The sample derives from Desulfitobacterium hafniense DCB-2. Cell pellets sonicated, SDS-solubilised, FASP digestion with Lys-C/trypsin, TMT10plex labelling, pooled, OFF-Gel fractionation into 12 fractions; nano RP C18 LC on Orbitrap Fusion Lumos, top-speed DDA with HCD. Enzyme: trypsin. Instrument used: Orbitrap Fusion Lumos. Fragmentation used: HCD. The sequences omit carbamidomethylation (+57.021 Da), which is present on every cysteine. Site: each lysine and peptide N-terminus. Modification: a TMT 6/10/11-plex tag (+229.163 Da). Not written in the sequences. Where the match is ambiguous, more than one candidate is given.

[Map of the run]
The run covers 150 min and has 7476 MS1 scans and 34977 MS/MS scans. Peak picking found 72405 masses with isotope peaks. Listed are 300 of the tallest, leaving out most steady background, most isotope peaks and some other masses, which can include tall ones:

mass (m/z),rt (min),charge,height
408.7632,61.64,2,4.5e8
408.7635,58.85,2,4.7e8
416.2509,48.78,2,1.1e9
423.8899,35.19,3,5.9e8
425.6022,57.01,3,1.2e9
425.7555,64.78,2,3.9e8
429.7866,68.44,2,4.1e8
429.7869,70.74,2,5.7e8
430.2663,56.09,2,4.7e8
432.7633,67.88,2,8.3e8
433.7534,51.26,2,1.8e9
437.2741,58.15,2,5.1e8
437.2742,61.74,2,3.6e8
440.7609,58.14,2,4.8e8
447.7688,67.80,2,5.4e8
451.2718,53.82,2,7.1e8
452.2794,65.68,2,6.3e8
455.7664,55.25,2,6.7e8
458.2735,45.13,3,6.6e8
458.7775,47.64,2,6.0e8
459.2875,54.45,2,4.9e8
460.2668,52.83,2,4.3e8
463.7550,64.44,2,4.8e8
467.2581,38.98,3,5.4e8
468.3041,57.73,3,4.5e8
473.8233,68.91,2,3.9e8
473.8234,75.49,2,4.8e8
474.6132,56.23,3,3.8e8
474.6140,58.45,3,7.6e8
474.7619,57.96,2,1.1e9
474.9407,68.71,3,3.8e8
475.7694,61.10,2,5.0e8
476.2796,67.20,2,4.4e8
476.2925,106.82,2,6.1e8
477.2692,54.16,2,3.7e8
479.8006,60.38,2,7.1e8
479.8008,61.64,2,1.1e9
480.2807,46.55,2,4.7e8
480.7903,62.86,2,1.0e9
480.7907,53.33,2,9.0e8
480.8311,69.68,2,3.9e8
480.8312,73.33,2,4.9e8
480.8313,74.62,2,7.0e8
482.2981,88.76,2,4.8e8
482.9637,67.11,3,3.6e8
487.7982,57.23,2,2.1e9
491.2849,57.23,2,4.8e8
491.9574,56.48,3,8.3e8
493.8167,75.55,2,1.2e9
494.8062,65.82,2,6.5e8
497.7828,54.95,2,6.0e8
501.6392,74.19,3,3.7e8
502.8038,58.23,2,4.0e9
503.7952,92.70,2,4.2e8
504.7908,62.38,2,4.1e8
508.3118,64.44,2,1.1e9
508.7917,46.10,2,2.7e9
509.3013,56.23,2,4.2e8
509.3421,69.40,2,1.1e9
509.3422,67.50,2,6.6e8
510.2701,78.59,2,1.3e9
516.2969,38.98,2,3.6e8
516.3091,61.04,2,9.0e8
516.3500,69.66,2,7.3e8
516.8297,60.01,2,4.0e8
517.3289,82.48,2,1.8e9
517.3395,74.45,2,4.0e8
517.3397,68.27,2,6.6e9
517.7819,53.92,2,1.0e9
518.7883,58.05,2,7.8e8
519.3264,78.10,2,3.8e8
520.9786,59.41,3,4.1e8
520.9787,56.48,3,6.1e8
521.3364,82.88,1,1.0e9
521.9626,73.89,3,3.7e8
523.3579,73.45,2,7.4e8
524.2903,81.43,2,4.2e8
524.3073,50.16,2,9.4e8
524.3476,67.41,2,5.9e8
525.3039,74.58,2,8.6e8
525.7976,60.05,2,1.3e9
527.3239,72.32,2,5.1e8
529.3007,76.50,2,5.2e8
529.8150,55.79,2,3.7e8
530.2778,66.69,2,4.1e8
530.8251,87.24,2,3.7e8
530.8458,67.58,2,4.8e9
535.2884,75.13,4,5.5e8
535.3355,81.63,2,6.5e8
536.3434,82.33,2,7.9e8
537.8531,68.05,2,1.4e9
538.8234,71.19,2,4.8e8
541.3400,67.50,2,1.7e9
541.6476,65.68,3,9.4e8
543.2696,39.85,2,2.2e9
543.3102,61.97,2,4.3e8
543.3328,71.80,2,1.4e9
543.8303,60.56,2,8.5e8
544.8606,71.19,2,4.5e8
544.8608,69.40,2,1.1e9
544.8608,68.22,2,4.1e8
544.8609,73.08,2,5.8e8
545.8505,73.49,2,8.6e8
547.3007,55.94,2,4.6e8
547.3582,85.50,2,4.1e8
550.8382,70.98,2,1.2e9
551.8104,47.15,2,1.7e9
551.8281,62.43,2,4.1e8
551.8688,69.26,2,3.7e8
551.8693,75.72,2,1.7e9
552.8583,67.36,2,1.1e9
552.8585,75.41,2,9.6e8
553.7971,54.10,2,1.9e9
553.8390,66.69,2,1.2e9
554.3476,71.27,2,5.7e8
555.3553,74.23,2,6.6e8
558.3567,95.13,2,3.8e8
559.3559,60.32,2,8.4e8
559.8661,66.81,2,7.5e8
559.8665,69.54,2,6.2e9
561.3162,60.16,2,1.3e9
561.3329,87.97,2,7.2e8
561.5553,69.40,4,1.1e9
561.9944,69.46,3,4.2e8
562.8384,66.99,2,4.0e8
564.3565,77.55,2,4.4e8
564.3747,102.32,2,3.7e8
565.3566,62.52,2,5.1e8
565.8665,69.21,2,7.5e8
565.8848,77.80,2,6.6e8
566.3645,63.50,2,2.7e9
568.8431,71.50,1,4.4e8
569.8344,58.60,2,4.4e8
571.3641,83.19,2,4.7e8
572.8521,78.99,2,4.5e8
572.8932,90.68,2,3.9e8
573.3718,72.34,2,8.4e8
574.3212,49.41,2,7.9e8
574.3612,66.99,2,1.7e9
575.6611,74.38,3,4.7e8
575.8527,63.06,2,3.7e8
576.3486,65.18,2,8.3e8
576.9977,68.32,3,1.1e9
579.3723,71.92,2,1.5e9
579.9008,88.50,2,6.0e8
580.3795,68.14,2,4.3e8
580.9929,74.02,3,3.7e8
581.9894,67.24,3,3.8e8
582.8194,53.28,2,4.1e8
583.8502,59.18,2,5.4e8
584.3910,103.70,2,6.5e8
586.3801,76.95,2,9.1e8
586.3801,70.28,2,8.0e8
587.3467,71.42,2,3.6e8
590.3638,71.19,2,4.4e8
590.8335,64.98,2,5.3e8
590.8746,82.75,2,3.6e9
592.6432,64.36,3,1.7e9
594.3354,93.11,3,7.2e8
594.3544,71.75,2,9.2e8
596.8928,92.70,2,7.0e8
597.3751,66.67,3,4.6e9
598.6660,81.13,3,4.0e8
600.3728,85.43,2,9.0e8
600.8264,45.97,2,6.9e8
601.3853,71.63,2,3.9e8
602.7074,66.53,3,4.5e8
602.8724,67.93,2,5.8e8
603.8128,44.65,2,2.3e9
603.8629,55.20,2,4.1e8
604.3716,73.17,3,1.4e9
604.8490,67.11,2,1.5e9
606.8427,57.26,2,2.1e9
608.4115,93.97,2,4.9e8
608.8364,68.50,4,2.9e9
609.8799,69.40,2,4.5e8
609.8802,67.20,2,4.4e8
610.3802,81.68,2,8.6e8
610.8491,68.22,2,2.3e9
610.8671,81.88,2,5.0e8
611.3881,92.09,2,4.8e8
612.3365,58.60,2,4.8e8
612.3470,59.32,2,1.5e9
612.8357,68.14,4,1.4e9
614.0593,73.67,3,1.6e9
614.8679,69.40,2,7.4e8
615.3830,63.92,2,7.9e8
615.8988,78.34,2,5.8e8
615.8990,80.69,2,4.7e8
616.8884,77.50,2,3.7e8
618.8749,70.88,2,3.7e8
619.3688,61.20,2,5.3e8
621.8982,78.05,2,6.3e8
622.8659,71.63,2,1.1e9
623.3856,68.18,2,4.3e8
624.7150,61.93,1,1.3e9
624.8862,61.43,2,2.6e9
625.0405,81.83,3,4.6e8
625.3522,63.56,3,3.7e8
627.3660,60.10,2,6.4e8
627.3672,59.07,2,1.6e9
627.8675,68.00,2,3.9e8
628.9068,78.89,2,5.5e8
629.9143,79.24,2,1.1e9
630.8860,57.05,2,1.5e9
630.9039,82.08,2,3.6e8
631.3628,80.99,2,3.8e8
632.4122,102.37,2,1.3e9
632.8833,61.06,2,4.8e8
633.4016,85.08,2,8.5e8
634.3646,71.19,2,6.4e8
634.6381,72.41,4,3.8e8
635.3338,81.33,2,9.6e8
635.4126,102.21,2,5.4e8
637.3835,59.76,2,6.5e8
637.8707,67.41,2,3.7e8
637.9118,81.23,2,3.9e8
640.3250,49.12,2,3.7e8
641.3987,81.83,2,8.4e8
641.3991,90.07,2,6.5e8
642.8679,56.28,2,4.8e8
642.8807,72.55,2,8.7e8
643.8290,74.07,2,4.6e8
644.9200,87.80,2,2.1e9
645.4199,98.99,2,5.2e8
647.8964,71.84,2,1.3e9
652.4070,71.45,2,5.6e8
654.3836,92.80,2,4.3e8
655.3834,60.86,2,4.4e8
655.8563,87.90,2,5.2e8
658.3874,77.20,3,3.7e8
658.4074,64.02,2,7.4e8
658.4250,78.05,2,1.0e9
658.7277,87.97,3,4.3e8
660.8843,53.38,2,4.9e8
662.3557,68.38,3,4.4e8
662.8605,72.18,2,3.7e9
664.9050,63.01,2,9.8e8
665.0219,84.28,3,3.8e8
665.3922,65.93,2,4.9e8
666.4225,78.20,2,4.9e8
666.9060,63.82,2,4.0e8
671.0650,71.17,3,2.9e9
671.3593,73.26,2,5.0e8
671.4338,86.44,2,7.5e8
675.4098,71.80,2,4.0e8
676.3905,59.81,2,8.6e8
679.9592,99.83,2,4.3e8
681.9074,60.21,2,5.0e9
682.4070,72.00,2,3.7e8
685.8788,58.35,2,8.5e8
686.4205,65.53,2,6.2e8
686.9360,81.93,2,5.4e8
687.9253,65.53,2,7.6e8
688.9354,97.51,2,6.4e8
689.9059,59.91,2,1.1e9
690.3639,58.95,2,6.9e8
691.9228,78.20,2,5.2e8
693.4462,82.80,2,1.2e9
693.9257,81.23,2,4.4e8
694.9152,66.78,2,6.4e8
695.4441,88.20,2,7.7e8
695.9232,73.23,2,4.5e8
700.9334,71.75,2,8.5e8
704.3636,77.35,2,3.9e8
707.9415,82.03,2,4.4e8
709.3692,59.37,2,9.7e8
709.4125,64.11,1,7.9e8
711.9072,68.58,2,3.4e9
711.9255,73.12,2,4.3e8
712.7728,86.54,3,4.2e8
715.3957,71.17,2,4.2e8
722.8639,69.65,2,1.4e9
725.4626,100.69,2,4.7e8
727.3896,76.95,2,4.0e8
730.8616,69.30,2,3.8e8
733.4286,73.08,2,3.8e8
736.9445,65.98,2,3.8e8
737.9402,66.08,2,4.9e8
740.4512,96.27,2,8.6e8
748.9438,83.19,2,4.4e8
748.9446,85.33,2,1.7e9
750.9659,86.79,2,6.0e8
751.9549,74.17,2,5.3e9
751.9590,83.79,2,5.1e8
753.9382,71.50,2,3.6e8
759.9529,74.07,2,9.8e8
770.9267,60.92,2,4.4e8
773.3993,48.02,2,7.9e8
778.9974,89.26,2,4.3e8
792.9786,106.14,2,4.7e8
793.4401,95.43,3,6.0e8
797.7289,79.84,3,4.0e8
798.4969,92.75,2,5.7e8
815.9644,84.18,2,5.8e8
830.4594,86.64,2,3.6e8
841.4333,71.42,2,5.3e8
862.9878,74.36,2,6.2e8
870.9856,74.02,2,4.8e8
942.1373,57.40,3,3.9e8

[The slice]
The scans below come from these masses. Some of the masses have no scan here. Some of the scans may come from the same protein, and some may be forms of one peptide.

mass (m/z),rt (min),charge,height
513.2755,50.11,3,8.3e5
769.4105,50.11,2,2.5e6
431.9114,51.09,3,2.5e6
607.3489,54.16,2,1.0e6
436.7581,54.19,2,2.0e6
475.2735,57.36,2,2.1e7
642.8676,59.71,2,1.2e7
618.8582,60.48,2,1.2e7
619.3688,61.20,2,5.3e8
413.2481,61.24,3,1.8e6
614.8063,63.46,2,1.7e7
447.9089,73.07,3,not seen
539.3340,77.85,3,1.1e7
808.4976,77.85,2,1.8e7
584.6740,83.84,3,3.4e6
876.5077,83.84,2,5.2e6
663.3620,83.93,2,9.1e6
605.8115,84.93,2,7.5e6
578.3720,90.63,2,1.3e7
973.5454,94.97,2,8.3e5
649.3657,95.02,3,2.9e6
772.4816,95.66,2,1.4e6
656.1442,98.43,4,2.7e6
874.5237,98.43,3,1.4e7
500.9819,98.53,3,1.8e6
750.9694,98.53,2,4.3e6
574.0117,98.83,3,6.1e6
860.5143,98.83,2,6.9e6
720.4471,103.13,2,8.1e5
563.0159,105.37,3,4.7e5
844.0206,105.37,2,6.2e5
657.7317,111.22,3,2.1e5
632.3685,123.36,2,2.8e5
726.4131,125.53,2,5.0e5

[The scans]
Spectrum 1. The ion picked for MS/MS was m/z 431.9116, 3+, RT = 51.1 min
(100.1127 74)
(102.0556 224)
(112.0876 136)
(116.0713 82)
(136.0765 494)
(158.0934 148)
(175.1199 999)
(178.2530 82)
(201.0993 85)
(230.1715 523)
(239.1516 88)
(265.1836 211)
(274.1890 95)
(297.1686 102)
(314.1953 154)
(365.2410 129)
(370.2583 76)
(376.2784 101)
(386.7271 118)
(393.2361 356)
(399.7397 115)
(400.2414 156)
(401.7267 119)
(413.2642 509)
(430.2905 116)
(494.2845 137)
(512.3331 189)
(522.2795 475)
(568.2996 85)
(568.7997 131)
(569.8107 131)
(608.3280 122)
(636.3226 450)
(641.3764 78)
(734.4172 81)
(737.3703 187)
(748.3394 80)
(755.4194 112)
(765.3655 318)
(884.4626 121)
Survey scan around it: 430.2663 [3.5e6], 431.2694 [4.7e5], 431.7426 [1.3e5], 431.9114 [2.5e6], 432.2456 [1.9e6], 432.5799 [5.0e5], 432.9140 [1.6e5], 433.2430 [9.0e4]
Possible peptides:
* YENEVVRR (0.99)
Peak annotations:
E immonium	102.0556
R-NH3 immonium	112.0876
Y immonium	136.0765
y1-NH3	158.0934
y1	175.1199
tag ion	230.1715
y4++	265.1836
y2-NH3	314.1953
a1	365.2410
y6++	386.7271
b1	393.2361
y3-NH3	413.2642
y3	430.2905
a2	494.2845
y4-NH3	512.3331
b2	522.2795
a3	608.3280
b3	636.3226
y5-NH3	641.3764
a4	737.3703
b4-NH3	748.3394
y6-NH3	755.4194
b4	765.3655
y7-NH3	884.4626

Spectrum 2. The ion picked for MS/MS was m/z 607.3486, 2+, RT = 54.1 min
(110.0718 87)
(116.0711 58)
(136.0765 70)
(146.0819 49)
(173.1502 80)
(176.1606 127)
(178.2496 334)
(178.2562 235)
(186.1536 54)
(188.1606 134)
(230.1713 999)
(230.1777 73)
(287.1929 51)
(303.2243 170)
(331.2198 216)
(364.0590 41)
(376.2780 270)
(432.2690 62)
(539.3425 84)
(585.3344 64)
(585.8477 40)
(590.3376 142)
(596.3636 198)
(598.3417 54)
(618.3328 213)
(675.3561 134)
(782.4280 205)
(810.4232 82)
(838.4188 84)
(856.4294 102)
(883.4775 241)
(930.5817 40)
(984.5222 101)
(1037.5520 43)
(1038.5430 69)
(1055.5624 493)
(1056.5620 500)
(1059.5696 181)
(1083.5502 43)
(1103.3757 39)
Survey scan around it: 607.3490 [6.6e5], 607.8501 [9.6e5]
Possible peptides:
* TTGEGYK (0.99)
Peak annotations:
Y immonium	136.0765
tag ion	230.1713
a1	303.2243
b1	331.2198
y1	376.2780
b2	432.2690
y2	539.3425
a4	590.3376
y3	596.3636
prec-H2O++	598.3417
b4	618.3328
b5	675.3561
y5	782.4280
a6	810.4232
b6	838.4188
y6	883.4775

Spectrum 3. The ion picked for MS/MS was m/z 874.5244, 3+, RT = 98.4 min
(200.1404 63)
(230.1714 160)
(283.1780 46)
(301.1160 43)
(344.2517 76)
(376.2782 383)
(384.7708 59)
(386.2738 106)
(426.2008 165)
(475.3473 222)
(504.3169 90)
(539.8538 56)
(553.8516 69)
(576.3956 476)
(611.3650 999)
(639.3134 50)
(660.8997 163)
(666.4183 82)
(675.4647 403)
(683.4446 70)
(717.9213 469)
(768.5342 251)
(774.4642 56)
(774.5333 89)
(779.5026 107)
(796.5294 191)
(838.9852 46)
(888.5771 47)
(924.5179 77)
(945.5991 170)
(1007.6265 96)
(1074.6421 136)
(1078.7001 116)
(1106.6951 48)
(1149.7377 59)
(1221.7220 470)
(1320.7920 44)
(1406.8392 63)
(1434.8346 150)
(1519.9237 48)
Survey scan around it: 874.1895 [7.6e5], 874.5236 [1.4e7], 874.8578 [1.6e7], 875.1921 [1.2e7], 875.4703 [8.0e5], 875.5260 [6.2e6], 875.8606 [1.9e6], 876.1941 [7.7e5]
Possible peptides:
* RPISIPGGVDVNIEGNVVTVK (0.99)
Peak annotations:
tag ion	230.1714
EGN internal	301.1160
y1	376.2782
b1	386.2738
PGGVD internal	426.2008
y2	475.3473
b8++	504.3169
b9++	553.8516
y3	576.3956
b10++	611.3650
b11++	660.8997
b4-NH3	666.4183
y4	675.4647
b4	683.4446
b12++	717.9213
a5	768.5342
b13++	774.4642
y5	774.5333
b5-NH3	779.5026
b5	796.5294
b14++	838.9852
y6	888.5771
b16++	924.5179
y7	945.5991
b8	1007.6265
y8	1074.6421
a9	1078.7001
b9	1106.6951
b10	1221.7220
b11	1320.7920
a12	1406.8392
b12	1434.8346

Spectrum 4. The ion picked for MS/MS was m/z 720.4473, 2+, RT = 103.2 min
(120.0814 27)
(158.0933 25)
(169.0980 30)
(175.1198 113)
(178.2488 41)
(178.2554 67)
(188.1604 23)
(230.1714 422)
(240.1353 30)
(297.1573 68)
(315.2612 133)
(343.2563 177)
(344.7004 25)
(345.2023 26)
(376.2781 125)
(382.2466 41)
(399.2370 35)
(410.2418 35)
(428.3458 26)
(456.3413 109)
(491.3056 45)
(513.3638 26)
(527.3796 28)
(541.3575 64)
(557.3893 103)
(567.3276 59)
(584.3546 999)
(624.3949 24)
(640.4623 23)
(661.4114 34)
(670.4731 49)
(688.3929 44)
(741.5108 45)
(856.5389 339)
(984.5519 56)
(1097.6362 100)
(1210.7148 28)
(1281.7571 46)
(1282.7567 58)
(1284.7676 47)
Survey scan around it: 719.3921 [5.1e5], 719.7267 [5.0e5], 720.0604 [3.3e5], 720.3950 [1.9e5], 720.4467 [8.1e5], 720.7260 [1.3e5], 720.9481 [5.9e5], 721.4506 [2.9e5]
Possible peptides:
* ILTLADPAAGIR (0.99)
Peak annotations:
y1-NH3	158.0933
PA internal	169.0980
y1	175.1198
tag ion	230.1714
PAA internal	240.1353
PAAG internal	297.1573
a1	315.2612
b1	343.2563
y4-NH3	399.2370
PAAGI internal	410.2418
a2	428.3458
b2	456.3413
b3	557.3893
y6-NH3	567.3276
y6	584.3546
b4	670.4731
b5	741.5108
b6	856.5389
y10	984.5519
y11	1097.6362

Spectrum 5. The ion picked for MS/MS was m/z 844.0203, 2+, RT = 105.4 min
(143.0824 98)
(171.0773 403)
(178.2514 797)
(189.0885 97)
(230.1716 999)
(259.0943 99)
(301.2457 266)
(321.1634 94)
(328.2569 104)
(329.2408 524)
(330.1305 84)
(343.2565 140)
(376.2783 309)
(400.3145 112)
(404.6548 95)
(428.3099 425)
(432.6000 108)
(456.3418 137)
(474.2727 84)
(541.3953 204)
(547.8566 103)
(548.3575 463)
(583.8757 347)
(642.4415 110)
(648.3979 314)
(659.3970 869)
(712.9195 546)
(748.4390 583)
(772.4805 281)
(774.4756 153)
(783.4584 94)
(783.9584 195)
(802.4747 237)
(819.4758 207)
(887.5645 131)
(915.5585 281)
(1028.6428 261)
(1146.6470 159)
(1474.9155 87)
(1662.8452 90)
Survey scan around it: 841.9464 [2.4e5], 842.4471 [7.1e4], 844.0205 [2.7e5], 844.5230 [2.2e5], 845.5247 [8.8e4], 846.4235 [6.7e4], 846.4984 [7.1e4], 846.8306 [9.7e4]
Possible peptides:
* VVITCLLPGEK (0.99)
Peak annotations:
tag ion	230.1716
a1	301.2457
b1	329.2408
y1	376.2783
a2	400.3145
b2	428.3099
b3	541.3953
b4	642.4415
y4	659.3970
y5	772.4805
a5	774.4756
b5	802.4747
a6	887.5645
b6	915.5585
b7	1028.6428
y8	1146.6470

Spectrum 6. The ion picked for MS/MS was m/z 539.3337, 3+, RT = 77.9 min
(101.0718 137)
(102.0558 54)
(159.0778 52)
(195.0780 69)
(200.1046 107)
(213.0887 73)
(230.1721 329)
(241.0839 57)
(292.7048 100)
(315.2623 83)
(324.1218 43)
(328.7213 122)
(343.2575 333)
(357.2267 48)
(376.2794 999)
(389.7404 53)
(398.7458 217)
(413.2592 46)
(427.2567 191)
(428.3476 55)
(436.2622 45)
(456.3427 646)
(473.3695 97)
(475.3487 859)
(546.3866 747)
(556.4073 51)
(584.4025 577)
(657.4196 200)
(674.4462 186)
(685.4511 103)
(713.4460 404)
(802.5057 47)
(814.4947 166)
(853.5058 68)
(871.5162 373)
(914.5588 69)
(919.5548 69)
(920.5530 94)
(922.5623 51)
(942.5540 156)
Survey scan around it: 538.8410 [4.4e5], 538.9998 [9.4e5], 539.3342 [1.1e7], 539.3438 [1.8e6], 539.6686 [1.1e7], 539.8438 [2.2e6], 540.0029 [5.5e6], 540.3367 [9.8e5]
Possible peptides:
* LIQETGAQAVK (0.99)
Peak annotations:
Q immonium	101.0718
E immonium	102.0558
TG internal	159.0778
AQ internal	200.1046
tag ion	230.1721
a1	315.2623
b1	343.2575
y1	376.2794
a2	428.3476
b2	456.3427
y2	475.3487
y3	546.3866
a3	556.4073
b3	584.4025
y4-NH3	657.4196
y4	674.4462
a4	685.4511
b4	713.4460
y6	802.5057
b5	814.4947
b6-H2O	853.5058
b6	871.5162
a7	914.5588
b7	942.5540

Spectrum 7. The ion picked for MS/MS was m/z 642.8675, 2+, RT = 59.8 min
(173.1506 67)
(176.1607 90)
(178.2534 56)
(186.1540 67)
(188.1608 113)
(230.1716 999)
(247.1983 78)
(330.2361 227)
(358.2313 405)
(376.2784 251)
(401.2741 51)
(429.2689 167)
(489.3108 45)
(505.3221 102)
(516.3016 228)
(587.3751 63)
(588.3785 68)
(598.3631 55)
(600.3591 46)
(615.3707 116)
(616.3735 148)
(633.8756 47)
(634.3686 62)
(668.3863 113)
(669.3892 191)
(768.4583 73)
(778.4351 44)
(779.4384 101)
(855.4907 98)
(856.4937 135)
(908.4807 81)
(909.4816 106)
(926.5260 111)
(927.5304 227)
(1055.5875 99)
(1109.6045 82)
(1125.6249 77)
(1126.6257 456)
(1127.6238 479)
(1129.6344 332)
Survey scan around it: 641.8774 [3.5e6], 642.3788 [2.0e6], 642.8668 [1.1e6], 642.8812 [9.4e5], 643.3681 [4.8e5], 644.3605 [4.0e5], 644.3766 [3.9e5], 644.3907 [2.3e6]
Possible peptides:
* SETFQSK (0.40)
* ESVNYSK (0.20)
* anything else (0.40)
Peak annotations, taking the likeliest candidate:
tag ion	230.1716
y1	376.2784
Probably co-isolated: QASVYEK, charge 2, m/z 641.88; its peaks: b2 429.2689, y2 505.3221, b3 516.3016, b4 615.3707, y3 668.3863, b5 778.4351

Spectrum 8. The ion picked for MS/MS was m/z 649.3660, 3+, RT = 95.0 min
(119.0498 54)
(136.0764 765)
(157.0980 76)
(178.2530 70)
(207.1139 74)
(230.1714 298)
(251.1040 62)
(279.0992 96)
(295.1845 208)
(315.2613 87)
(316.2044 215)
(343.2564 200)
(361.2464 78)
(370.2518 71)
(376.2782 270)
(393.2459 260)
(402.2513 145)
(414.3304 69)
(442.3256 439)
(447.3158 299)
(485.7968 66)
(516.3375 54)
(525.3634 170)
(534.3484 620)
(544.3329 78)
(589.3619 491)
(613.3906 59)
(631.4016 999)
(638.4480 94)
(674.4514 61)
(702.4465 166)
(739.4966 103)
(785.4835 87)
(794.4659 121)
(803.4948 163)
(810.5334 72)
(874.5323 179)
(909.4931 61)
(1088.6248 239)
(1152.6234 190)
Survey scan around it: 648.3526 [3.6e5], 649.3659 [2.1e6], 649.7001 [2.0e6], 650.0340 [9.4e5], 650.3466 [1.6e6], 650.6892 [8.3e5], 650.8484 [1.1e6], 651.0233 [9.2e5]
Possible peptides:
* IVM[+15.9949]ITAYDYPSAK (0.99)
Peak annotations:
Y immonium	136.0764
tag ion	230.1714
YD-CO internal	251.1040
YD internal	279.0992
a1	315.2613
y4++	316.2044
b1	343.2564
y1	376.2782
a2	414.3304
b2	442.3256
y2	447.3158
y3-H2O	516.3375
b3-CH4SO	525.3634
y3	534.3484
b3	589.3619
y4-H2O	613.3906
y4	631.4016
b4-CH4SO	638.4480
a4	674.4514
b4	702.4465
b5-CH4SO	739.4966
b5-H2O	785.4835
y5	794.4659
b5	803.4948
b6-CH4SO	810.5334
b6	874.5323
y6	909.4931
b8-CH4SO	1088.6248
b8	1152.6234

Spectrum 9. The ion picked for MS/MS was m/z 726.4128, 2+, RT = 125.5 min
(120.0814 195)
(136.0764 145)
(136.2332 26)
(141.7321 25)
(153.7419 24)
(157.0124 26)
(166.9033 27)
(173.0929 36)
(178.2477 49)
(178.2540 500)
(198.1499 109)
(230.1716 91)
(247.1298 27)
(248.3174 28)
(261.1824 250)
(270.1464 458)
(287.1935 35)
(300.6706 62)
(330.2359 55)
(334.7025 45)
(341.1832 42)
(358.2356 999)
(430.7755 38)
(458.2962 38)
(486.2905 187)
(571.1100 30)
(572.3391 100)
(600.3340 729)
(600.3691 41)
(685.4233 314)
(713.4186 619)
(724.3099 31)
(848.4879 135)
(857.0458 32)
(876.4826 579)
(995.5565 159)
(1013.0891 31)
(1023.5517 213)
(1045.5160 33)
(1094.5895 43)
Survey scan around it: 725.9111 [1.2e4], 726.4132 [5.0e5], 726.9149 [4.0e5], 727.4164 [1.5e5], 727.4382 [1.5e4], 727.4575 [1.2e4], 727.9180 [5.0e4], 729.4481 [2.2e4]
Possible peptides: unknown

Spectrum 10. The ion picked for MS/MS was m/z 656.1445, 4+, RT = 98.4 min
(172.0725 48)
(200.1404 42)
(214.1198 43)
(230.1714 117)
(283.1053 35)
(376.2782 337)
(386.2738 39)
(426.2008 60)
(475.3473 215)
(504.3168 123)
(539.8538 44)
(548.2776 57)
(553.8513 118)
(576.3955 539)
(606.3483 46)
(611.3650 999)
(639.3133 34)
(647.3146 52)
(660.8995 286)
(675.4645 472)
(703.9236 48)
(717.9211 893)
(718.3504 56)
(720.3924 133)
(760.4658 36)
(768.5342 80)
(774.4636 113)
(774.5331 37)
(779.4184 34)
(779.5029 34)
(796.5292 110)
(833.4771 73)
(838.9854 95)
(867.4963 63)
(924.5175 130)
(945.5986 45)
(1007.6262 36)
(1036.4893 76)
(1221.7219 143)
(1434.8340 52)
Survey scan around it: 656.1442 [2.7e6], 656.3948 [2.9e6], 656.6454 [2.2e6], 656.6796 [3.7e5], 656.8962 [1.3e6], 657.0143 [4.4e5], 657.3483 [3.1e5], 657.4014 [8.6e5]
Same neutral mass as scan 3, in a different charge state and at about the same time. Shared peaks include that scan's b14++, b16++, y1, y2, y3, y4, y5 and y7.
Possible peptides:
* RPISIPGGVDVNIEGNVVTVK (0.99)
Peak annotations:
GN internal	172.0725
VN internal	214.1198
tag ion	230.1714
y1	376.2782
b1	386.2738
PGGVD internal	426.2008
y2	475.3473
b8++	504.3168
b9++	553.8513
y3	576.3955
b10++	611.3650
b11++	660.8995
y4	675.4645
b12++	717.9211
a5	768.5342
b13++	774.4636
y5	774.5331
b5-NH3	779.5029
b5	796.5292
b14++	838.9854
b15++	867.4963
b16++	924.5175
y7	945.5986
b8	1007.6262
b10	1221.7219
b12	1434.8340

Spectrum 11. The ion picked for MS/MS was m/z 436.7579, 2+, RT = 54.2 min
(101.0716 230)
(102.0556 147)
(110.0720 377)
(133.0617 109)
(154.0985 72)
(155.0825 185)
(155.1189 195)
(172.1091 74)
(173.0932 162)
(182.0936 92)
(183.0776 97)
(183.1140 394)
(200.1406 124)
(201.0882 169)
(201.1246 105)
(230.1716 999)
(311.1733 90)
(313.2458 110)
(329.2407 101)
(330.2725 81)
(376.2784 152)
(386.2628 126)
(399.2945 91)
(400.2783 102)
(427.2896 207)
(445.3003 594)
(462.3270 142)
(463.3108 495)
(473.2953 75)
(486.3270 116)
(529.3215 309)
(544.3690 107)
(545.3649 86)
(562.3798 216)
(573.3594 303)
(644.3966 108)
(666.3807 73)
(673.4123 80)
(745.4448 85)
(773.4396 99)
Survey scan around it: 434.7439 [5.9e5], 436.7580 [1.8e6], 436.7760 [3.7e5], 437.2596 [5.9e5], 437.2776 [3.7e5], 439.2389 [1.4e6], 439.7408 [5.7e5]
Possible peptides: unknown

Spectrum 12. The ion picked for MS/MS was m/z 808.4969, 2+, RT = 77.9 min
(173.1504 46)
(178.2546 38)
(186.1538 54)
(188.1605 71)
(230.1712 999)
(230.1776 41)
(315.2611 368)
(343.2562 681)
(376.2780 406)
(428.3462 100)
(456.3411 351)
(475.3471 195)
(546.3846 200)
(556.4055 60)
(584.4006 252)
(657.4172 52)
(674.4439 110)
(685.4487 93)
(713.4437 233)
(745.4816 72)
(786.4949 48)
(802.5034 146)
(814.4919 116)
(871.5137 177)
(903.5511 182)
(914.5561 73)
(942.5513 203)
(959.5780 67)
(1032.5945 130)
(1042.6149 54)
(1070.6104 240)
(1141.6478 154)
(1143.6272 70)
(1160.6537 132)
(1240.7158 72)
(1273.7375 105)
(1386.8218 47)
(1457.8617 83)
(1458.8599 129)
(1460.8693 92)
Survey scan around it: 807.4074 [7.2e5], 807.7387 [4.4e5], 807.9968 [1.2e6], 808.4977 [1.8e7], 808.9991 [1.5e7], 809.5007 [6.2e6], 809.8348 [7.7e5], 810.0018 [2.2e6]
Same neutral mass as scan 6, in a different charge state and at about the same time. The peaks in common include that scan's b5, b6, b7, y1, y2, y3, y4 and y6.
Possible peptides:
* LIQETGAQAVK (0.99)
Peak annotations:
tag ion	230.1712
a1	315.2611
b1	343.2562
y1	376.2780
a2	428.3462
b2	456.3411
y2	475.3471
y3	546.3846
a3	556.4055
b3	584.4006
y4-NH3	657.4172
y4	674.4439
a4	685.4487
b4	713.4437
y5	745.4816
a5	786.4949
y6	802.5034
b5	814.4919
b6	871.5137
y7	903.5511
a7	914.5561
b7	942.5513
y8	1032.5945
a8	1042.6149
b8	1070.6104
b9	1141.6478
y9-NH3	1143.6272
y9	1160.6537
b10	1240.7158
y10	1273.7375

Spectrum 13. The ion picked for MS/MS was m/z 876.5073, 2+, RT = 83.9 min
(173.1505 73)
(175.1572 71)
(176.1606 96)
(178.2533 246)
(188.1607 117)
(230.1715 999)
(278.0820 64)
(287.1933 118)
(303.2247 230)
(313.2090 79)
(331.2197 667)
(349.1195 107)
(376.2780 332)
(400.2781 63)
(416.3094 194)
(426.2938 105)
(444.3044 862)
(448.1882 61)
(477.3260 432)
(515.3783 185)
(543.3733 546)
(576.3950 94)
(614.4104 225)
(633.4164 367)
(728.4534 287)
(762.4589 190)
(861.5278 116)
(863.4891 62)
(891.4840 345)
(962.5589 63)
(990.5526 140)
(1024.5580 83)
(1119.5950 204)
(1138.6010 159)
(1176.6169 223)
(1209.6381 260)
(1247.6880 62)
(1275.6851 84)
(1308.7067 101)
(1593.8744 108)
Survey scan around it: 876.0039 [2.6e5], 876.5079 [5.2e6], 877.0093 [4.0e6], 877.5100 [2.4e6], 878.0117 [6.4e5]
Possible peptides:
* TLVANM[+31.9898]VEGVTK (0.90)
Peak annotations:
tag ion	230.1715
NM[+31.9898] internal	278.0820
a1	303.2247
b1	331.2197
ANM[+31.9898] internal	349.1195
y1	376.2780
a2	416.3094
b2-H2O	426.2938
b2	444.3044
VANM[+31.9898] internal	448.1882
y2	477.3260
a3	515.3783
b3	543.3733
y3	576.3950
b4	614.4104
y4	633.4164
b5	728.4534
y5	762.4589
y6	861.5278
a6	863.4891
b6	891.4840
a7	962.5589
b7	990.5526
y7	1024.5580
b8	1119.5950
y8	1138.6010
b9	1176.6169
y9	1209.6381
a10	1247.6880
b10	1275.6851
y10	1308.7067

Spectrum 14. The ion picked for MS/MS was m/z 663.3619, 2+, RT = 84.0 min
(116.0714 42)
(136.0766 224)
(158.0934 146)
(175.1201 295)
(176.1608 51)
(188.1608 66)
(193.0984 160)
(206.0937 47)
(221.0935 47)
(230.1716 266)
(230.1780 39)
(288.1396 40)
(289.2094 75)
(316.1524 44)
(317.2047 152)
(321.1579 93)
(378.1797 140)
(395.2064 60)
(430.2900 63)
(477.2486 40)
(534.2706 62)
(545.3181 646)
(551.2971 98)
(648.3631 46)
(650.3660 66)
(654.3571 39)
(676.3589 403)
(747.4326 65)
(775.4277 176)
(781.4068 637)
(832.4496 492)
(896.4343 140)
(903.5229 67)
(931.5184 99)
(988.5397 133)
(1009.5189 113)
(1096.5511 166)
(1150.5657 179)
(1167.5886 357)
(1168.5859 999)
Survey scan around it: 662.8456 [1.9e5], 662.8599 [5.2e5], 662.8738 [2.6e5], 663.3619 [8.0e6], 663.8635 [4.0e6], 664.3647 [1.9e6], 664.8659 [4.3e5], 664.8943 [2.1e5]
Possible peptides:
* SLDMVGVGYR (0.99)
Peak annotations:
Y immonium	136.0766
y1-NH3	158.0934
y1	175.1201
GY-CO internal	193.0984
GY internal	221.0935
tag ion	230.1716
MVG internal	288.1396
a1	289.2094
b1	317.2047
y2-NH3	321.1579
y3-NH3	378.1797
y3	395.2064
b2	430.2900
y4-NH3	477.2486
y5-NH3	534.2706
b3	545.3181
y5	551.2971
a4	648.3631
y6	650.3660
prec-H2O++	654.3571
b4	676.3589
a5	747.4326
b5	775.4277
y7	781.4068
b6	832.4496
y8	896.4343
a7	903.5229
b7	931.5184
b8	988.5397
y9	1009.5189

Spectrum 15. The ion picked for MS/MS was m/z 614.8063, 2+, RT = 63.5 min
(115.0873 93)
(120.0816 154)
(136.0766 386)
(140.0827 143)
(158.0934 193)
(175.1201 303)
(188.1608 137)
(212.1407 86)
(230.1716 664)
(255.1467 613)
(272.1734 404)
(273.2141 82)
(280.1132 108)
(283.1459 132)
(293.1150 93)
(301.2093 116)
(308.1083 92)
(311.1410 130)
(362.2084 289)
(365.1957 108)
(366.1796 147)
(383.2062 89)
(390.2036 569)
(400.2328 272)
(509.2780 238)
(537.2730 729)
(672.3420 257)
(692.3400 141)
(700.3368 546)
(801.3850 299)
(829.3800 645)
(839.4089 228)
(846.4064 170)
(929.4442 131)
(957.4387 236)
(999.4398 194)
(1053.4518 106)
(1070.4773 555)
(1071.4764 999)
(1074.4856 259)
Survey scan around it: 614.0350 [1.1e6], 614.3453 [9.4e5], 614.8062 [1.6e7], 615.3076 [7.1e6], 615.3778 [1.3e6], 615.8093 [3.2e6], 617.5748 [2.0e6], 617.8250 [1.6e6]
Possible peptides:
* CFYEQPR (0.99)
Peak annotations:
F immonium	120.0816
Y immonium	136.0766
y1-NH3	158.0934
y1	175.1201
tag ion	230.1716
y2-NH3	255.1467
y2	272.1734
FY-CO internal	283.1459
YE internal	293.1150
FY internal	311.1410
a1	362.2084
y3-NH3	383.2062
b1	390.2036
y3	400.2328
a2	509.2780
b2	537.2730
a3	672.3420
y5	692.3400
b3	700.3368
a4	801.3850
b4	829.3800
y6	839.4089
a5	929.4442
b5	957.4387

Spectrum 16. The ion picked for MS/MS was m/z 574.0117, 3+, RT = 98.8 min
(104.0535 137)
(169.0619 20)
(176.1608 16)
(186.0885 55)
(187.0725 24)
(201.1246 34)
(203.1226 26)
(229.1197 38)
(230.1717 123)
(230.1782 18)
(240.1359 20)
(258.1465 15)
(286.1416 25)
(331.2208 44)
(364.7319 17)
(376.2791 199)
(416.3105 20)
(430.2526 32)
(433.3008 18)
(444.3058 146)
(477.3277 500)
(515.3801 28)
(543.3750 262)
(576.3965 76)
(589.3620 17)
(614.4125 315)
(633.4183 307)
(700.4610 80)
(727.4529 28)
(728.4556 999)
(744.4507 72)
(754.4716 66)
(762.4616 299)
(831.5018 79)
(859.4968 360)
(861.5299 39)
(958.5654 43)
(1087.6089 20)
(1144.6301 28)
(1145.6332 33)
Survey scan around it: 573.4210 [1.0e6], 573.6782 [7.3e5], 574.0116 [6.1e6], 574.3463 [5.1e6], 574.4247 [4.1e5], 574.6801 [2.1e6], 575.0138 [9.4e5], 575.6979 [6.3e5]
Relative to scan 13, the neutral mass is about 31.99 Da lighter. Recurring here: scan 13's b4, b5, y1, y2, y3, y4, y5 and y6. Moved by the same mass: that scan's b6 to 859.4968, b7 to 958.5654, b8 to 1087.6089, b9 to 1144.6301.
Possible peptides:
* TLVANMVEGVTK (0.99)
Peak annotations:
M immonium	104.0535
EG-H2O internal	169.0619
AN internal	186.0885
EG internal	187.0725
VT internal	201.1246
VE internal	229.1197
tag ion	230.1717
GVT-H2O internal	240.1359
GVT internal	258.1465
VEG internal	286.1416
b1	331.2208
y1	376.2791
a2	416.3105
b2	444.3058
y2	477.3277
a3	515.3801
b3	543.3750
y3	576.3965
b4	614.4125
y4	633.4183
a5	700.4610
b5	728.4556
y5-H2O	744.4507
y5	762.4616
a6	831.5018
b6	859.4968
y6	861.5299
b7	958.5654
b8	1087.6089
b9	1144.6301
b9 M+1	1145.6332

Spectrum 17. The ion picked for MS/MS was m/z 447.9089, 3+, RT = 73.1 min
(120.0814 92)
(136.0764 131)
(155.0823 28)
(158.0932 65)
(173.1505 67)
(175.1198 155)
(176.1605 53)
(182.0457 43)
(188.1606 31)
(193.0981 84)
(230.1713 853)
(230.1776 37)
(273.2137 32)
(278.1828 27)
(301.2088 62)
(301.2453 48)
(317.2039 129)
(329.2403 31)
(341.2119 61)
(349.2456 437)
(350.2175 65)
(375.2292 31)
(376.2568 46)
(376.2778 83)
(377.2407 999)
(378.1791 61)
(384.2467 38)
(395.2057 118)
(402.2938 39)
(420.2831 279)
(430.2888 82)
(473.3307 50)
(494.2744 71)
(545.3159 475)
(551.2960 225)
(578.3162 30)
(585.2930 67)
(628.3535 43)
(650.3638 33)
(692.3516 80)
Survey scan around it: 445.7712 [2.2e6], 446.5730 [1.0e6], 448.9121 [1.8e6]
Relative to scan 14, the neutral mass is about 16.00 Da heavier. Shared peaks include scan 14's b1, b2, b3, y1, y3, y5 and y6. Shifted by that mass: scan 14's b4 to 692.3516.
Possible peptides:
* SLDM[+15.9949]VGVGYR (0.99)
Peak annotations:
Y immonium	136.0764
y1-NH3	158.0932
y1	175.1198
tag ion	230.1713
b1	317.2039
y3-NH3	378.1791
y3	395.2057
a2	402.2938
b2	430.2888
y4	494.2744
b3	545.3159
y5	551.2960
b4-CH4SO	628.3535
y6	650.3638
b4	692.3516

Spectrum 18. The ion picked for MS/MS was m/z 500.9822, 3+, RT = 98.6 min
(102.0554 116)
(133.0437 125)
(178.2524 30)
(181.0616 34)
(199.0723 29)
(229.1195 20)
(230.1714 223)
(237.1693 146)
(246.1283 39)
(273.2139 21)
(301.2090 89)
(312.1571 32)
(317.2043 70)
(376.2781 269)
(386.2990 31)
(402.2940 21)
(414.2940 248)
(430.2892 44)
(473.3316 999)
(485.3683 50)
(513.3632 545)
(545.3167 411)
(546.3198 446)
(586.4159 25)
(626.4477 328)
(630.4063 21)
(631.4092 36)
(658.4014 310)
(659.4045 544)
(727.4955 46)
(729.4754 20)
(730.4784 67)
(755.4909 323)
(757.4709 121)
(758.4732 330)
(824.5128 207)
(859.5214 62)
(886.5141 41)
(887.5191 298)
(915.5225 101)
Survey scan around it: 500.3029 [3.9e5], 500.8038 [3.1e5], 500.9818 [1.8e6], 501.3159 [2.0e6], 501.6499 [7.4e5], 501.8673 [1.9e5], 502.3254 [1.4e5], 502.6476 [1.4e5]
Possible peptides:
* ALVLECIPK (0.99)
Peak annotations:
E immonium	102.0554
C(cam) immonium	133.0437
tag ion	230.1714
y2++	237.1693
a1	273.2139
b1	301.2090
y1	376.2781
a2	386.2990
b2	414.2940
y2	473.3316
a3	485.3683
b3	513.3632
y3	586.4159
b4	626.4477
a5	727.4955
b5	755.4909
b6	915.5225

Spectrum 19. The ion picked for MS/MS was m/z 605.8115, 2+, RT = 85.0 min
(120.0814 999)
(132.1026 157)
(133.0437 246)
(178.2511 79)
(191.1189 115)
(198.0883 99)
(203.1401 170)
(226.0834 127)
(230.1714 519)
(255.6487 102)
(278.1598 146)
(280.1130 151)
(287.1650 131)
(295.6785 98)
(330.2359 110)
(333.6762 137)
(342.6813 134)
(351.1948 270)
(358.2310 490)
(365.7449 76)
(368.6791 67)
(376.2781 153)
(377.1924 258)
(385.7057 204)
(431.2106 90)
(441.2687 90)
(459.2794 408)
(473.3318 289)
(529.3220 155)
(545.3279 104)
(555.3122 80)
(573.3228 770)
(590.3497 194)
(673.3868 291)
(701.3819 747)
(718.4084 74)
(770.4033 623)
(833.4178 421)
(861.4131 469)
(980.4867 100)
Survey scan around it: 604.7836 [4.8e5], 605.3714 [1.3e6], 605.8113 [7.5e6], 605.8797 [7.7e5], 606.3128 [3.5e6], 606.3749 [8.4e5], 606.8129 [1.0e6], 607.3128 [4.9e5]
Possible peptides:
* QTNQCFAL (0.99)
Peak annotations:
F immonium	120.0814
y1	132.1026
C(cam) immonium	133.0437
y2	203.1401
tag ion	230.1714
a1	330.2359
b1	358.2310
b2-H2O	441.2687
b2	459.2794
a3	545.3279
b3-H2O	555.3122
b3	573.3228
a4	673.3868
b4	701.3819
a5	833.4178
b5	861.4131

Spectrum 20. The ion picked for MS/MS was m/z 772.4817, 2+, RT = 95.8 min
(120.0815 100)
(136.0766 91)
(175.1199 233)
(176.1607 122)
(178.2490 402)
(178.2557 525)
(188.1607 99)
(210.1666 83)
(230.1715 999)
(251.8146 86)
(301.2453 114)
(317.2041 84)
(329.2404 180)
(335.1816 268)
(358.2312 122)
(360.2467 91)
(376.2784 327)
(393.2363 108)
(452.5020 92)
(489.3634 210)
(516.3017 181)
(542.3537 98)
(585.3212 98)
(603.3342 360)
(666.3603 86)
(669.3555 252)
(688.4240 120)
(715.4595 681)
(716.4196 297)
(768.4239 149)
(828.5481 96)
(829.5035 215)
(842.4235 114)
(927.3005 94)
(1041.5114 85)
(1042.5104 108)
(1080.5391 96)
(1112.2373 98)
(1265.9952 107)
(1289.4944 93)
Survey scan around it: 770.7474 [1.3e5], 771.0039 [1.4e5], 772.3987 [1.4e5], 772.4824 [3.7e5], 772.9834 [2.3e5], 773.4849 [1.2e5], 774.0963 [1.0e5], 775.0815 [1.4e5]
Possible peptides:
* SAQSLLPELK (0.99)
Peak annotations:
tag ion	230.1715
b1	317.2041
a2	360.2467
y1	376.2784
y2	489.3634
b3	516.3017
b4-H2O	585.3212
b4	603.3342
a5	688.4240
y4	715.4595
b5	716.4196
y5	828.5481
b6	829.5035

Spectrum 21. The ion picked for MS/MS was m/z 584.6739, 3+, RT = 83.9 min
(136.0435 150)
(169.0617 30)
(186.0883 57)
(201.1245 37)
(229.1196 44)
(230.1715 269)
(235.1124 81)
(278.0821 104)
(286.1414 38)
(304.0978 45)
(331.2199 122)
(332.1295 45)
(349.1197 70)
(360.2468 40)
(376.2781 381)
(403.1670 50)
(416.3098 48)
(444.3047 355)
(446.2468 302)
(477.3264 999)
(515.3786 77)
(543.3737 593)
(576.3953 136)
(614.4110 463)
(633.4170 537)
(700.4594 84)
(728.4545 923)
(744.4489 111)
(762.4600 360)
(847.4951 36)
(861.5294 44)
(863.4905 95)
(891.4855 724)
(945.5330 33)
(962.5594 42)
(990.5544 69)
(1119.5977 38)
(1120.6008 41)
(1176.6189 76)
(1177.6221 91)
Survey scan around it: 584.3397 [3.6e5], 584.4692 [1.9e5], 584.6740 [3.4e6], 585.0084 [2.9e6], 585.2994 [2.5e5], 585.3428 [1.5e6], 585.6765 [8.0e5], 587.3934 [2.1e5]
The same neutral mass as scan 13, in a different charge state and at about the same time. Recurring here: scan 13's b8, b9, y1, y2, y3, y4, y5 and y6.
Possible peptides:
* TLVANM[+31.9898]VEGVTK (0.90)
Peak annotations:
AN internal	186.0883
VT internal	201.1245
VE internal	229.1196
tag ion	230.1715
NM[+31.9898] internal	278.0821
VEG internal	286.1414
b1	331.2199
ANM[+31.9898] internal	349.1197
y1	376.2781
a2	416.3098
b2	444.3047
y2	477.3264
a3	515.3786
b3	543.3737
y3	576.3953
b4	614.4110
y4	633.4170
a5	700.4594
b5	728.4545
y5-H2O	744.4489
y5	762.4600
y6	861.5294
a6	863.4905
b6	891.4855
a7	962.5594
b7	990.5544
b8	1119.5977
y8-H2O	1120.6008
b9	1176.6189
b9 M+1	1177.6221

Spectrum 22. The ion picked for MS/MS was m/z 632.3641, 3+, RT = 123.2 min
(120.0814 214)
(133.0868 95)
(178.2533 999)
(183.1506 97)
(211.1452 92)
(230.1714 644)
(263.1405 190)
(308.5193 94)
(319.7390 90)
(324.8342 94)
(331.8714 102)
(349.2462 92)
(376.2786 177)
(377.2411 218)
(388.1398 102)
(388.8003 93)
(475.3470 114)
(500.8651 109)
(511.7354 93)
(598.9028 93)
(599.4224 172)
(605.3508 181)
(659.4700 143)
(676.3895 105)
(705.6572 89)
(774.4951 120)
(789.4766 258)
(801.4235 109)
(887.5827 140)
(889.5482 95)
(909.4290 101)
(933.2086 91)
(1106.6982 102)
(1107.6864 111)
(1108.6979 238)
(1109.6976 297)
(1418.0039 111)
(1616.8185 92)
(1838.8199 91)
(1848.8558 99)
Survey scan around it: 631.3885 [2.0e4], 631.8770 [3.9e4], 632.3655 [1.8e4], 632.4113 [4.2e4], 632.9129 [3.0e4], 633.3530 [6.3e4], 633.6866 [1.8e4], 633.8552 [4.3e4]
Possible peptides: unknown

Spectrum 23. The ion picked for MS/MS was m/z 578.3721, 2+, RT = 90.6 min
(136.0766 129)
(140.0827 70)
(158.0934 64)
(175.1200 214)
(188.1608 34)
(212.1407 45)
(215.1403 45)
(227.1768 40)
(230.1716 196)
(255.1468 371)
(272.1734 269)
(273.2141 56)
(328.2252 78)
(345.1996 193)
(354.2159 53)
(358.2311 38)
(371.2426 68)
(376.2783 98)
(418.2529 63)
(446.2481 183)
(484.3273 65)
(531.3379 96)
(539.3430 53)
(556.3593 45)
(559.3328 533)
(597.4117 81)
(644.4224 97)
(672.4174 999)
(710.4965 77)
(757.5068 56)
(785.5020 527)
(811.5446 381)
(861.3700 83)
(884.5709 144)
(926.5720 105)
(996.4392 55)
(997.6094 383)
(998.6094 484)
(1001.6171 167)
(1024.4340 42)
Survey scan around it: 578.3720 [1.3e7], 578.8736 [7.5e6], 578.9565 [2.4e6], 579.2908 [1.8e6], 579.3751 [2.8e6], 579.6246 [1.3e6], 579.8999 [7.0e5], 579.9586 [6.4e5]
Possible peptides:
* DTLLIVPR (0.99)
Peak annotations:
y1-NH3	158.0934
y1	175.1200
TL internal	215.1403
LL internal	227.1768
tag ion	230.1716
y2-NH3	255.1468
y2	272.1734
TLL internal	328.2252
b1	345.1996
y3-NH3	354.2159
y3	371.2426
a2	418.2529
b2	446.2481
y4	484.3273
a3	531.3379
b3	559.3328
y5	597.4117
a4	644.4224
b4	672.4174
y6	710.4965
a5	757.5068
b5	785.5020
y7	811.5446
b6	884.5709

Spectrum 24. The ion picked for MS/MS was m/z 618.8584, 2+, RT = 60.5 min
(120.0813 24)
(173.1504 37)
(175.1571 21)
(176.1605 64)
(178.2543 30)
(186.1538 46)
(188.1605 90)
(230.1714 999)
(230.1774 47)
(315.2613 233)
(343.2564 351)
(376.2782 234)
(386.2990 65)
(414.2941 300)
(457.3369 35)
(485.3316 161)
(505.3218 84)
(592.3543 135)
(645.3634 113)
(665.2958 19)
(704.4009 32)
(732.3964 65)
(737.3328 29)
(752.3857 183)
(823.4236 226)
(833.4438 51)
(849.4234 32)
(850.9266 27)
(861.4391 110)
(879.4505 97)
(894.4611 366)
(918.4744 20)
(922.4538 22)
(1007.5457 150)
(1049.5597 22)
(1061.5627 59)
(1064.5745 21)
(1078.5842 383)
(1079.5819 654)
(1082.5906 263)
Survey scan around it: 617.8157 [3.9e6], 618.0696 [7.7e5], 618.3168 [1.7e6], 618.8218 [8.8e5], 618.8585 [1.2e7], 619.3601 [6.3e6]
Possible peptides:
* LAACSEK (0.99)
Peak annotations:
tag ion	230.1714
a1	315.2613
b1	343.2564
y1	376.2782
a2	386.2990
b2	414.2941
a3	457.3369
b3	485.3316
y2	505.3218
y3	592.3543
b4	645.3634
a5	704.4009
b5	732.3964
y4	752.3857
y5	823.4236
a6	833.4438
b6	861.4391
y6	894.4611

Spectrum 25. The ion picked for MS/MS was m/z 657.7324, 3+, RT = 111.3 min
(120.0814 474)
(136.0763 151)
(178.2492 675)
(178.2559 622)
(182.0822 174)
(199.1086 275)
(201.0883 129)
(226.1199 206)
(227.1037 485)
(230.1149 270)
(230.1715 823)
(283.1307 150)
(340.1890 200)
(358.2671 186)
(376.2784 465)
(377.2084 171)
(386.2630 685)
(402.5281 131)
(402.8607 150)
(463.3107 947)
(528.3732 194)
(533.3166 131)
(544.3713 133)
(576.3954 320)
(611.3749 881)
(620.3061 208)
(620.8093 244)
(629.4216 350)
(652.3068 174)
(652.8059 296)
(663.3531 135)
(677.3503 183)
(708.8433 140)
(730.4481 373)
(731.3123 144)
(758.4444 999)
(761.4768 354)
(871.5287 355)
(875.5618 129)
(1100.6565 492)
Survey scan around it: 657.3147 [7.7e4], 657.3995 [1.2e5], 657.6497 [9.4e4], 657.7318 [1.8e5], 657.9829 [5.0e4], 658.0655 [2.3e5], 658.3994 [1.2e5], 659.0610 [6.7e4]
Possible peptides:
* GVPQFIPELGQISK (0.99)
Peak annotations:
F immonium	120.0814
PE-CO internal	199.1086
PQ internal	226.1199
PE internal	227.1037
tag ion	230.1715
IPE internal	340.1890
a2	358.2671
y1	376.2784
b2	386.2630
y2	463.3107
y3	576.3954
b4	611.3749
a5	730.4481
b5	758.4444
y5	761.4768
b6	871.5287
y8	1100.6565

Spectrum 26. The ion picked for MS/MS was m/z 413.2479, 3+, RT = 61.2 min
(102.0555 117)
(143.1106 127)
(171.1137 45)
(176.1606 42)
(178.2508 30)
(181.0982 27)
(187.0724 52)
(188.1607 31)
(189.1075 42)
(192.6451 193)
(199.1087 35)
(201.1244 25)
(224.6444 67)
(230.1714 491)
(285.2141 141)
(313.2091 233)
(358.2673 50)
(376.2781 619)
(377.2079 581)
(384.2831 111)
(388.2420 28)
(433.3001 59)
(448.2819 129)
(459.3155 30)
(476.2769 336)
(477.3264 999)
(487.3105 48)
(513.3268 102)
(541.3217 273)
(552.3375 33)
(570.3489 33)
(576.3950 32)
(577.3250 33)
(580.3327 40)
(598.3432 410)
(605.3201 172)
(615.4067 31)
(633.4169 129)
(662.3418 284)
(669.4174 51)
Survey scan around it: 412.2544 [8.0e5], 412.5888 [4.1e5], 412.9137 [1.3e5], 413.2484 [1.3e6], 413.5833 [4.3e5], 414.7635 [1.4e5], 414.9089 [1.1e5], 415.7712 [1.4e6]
Against scan 16, the neutral mass is about 482.29 Da lighter. Shared peaks include that scan's y1, y2, y3 and y4. Moved by the same mass: scan 16's b6 to 377.2079 (b1 here), b7 to 476.2769 (b2 here), b8 to 605.3201 (b3 here), b9 to 662.3418 (b4 here).
Possible peptides:
* M[+15.9949]VEGVTK (0.99)
Peak annotations:
E immonium	102.0555
EG internal	187.0724
VT internal	201.1244
tag ion	230.1714
y1-H2O	358.2673
y1	376.2781
b1	377.2079
a2	448.2819
y2-H2O	459.3155
b2	476.2769
y2	477.3264
b3-CH4SO	541.3217
y3	576.3950
a3	577.3250
b4-CH4SO	598.3432
b3	605.3201
y4-H2O	615.4067
y4	633.4169
b4	662.3418

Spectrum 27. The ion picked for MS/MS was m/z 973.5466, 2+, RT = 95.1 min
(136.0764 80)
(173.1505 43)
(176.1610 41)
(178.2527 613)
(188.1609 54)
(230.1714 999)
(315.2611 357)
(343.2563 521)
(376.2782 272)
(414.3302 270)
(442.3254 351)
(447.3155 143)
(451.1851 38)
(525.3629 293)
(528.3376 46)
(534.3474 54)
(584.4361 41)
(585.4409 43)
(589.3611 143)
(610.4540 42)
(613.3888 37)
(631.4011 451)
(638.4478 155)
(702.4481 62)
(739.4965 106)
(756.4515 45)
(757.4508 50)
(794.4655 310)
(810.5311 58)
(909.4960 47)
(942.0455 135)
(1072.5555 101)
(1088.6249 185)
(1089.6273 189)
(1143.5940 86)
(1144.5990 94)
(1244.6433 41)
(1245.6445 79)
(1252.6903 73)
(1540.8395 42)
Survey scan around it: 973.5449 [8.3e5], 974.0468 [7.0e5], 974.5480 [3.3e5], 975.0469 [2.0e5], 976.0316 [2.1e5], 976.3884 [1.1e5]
The same neutral mass as scan 8, at another charge and at about the same time. Shared peaks include that scan's b3, b4, y1, y2, y3, y4, y5 and y6.
Possible peptides:
* IVM[+15.9949]ITAYDYPSAK (0.99)
Peak annotations:
Y immonium	136.0764
tag ion	230.1714
a1	315.2611
b1	343.2563
y1	376.2782
a2	414.3302
b2	442.3254
y2	447.3155
TAYD internal	451.1851
b3-CH4SO	525.3629
y3	534.3474
b3	589.3611
y4-H2O	613.3888
y4	631.4011
b4-CH4SO	638.4478
b4	702.4481
b5-CH4SO	739.4965
y5	794.4655
b6-CH4SO	810.5311
y6	909.4960
y7	1072.5555
b8-CH4SO	1088.6249
b8-CH4SO M+1	1089.6273
y8	1143.5940
y8 M+1	1144.5990
y9	1244.6433

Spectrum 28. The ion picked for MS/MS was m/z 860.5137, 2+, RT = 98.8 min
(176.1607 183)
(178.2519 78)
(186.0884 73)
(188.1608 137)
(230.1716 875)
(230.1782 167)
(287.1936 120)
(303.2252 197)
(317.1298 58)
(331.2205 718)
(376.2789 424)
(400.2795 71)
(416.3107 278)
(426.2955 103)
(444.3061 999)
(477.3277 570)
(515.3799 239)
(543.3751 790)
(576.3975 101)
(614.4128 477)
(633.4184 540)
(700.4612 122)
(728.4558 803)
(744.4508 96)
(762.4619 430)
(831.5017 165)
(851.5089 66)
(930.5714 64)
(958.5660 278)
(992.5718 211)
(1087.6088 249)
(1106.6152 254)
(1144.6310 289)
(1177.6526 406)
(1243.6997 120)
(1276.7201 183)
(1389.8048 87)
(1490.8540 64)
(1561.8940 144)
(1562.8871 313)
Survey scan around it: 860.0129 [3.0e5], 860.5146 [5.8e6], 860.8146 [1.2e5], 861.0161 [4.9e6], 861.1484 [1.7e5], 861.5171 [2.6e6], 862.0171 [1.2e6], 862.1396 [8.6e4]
Same neutral mass as scan 16, at another charge and at about the same time. Recurring here: that scan's b7, b8, b9, y1, y2, y3, y4 and y5.
Possible peptides:
* TLVANMVEGVTK (0.99)
Peak annotations:
AN internal	186.0884
tag ion	230.1716
a1	303.2252
ANM internal	317.1298
b1	331.2205
y1	376.2789
a2	416.3107
b2-H2O	426.2955
b2	444.3061
y2	477.3277
a3	515.3799
b3	543.3751
y3	576.3975
b4	614.4128
y4	633.4184
a5	700.4612
b5	728.4558
y5-H2O	744.4508
y5	762.4619
prec-H2O++	851.5089
a7	930.5714
b7	958.5660
y7	992.5718
b8	1087.6088
y8	1106.6152
b9	1144.6310
y9	1177.6526
b10	1243.6997
y10	1276.7201
y11	1389.8048

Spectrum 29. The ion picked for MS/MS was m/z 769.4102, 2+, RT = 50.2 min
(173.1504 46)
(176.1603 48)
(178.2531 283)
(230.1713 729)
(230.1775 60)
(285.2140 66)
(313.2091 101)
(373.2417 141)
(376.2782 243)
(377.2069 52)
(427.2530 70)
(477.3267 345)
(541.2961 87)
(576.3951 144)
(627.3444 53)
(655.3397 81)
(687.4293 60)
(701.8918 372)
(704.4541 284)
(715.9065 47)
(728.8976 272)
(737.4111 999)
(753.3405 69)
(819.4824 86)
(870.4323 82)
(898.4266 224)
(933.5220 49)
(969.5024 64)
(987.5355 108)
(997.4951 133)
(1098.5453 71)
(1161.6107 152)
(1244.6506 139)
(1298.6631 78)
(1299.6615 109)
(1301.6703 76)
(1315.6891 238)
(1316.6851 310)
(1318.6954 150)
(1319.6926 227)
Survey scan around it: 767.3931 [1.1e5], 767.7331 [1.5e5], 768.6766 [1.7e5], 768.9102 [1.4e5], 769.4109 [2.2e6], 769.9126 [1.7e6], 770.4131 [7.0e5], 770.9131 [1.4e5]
Possible peptides:
* M[+15.9949]NNNDQVTK (0.99)
Peak annotations:
tag ion	230.1713
y1	376.2782
b1	377.2069
b2-CH4SO	427.2530
y2	477.3267
b3-CH4SO	541.2961
y3	576.3951
b4-CH4SO	655.3397
y4-NH3	687.4293
y4	704.4541
prec-CH4SO++	737.4111
y5	819.4824
b6-CH4SO	898.4266
y6	933.5220
b7-CH4SO	997.4951
b8-CH4SO	1098.5453
y8	1161.6107

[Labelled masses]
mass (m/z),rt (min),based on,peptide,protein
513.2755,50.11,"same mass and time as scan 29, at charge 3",M[+15.9949]NNNDQVTK,Uncharacterized protein (B8FW20)
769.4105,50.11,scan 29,M[+15.9949]NNNDQVTK,Uncharacterized protein (B8FW20)
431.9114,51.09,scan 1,YENEVVRR,rplF
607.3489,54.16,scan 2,TTGEGYK,Phospho-2-dehydro-3-deoxyheptonate aldolase (B8FUD1)
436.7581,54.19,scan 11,unknown,-
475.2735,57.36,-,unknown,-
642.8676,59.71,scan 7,SETFQSK (only a guess),"DNA topoisomerase (ATP-hydrolyzing) (B8FW90), if the peptide is right"
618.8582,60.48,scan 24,LAACSEK,DNA topoisomerase (ATP-hydrolyzing) (B8FW90)
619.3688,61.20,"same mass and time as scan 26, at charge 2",M[+15.9949]VEGVTK,rplF
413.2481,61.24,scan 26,M[+15.9949]VEGVTK,rplF
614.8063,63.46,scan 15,CFYEQPR,Phospho-2-dehydro-3-deoxyheptonate aldolase (B8FUD1)
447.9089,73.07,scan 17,SLDM[+15.9949]VGVGYR,rplF
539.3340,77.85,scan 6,LIQETGAQAVK,panB
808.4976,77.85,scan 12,LIQETGAQAVK,panB
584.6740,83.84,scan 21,TLVANM[+31.9898]VEGVTK,rplF
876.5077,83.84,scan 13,TLVANM[+31.9898]VEGVTK,rplF
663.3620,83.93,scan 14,SLDMVGVGYR,rplF
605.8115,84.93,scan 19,QTNQCFAL,Hydrolase (B8G0E4)
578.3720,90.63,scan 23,DTLLIVPR,Phospho-2-dehydro-3-deoxyheptonate aldolase (B8FUD1)
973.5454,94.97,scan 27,IVM[+15.9949]ITAYDYPSAK,panB
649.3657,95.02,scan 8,IVM[+15.9949]ITAYDYPSAK,panB
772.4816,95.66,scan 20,SAQSLLPELK,Polynucleotide adenylyltransferase region (B8FTI8)
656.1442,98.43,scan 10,RPISIPGGVDVNIEGNVVTVK,rplF
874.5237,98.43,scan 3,RPISIPGGVDVNIEGNVVTVK,rplF
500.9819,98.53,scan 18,ALVLECIPK,panB
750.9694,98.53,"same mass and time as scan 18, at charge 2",ALVLECIPK,panB
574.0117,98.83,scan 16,TLVANMVEGVTK,rplF
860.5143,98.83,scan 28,TLVANMVEGVTK,rplF
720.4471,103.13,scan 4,ILTLADPAAGIR,Polynucleotide adenylyltransferase region (B8FTI8)
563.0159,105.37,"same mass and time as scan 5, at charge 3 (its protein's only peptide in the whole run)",VVITCLLPGEK,Nitrogen regulatory protein P-II (B8FQE3) (rests on one peptide)
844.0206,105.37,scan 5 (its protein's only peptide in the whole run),VVITCLLPGEK,Nitrogen regulatory protein P-II (B8FQE3) (rests on one peptide)
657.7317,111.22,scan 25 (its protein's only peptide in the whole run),GVPQFIPELGQISK,"Dimethylsulfoxide reductase, chain B (B8FR74) (rests on one peptide)"
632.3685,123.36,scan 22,unknown,-
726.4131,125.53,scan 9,unknown,-

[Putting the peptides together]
- Scans 1, 3, 10, 13, 14, 16, 17, 21, 26 and 28: 5 peptides of Large ribosomal subunit protein uL6 (rplF, B8G1Y1). These scans cover residues 7-27, 70-81, 86-95 and 164-171 of its 184 residues.
- Scans 2, 15 and 23: 3 peptides of Phospho-2-dehydro-3-deoxyheptonate aldolase (Dhaf_2517, B8FUD1). These scans cover residues 78-85, 93-99 and 271-277 of its 342 residues.
- Scans 4 and 20: 2 peptides of Polynucleotide adenylyltransferase region (Dhaf_2393, B8FTI8). These scans cover residues 163-172 and 186-197 of its 529 residues.
- Scans 6, 8, 12, 18 and 27: 3 peptides of 3-methyl-2-oxobutanoate hydroxymethyltransferase (panB, B8G1S3). These scans cover residues 17-29, 102-112 and 177-185 of its 278 residues.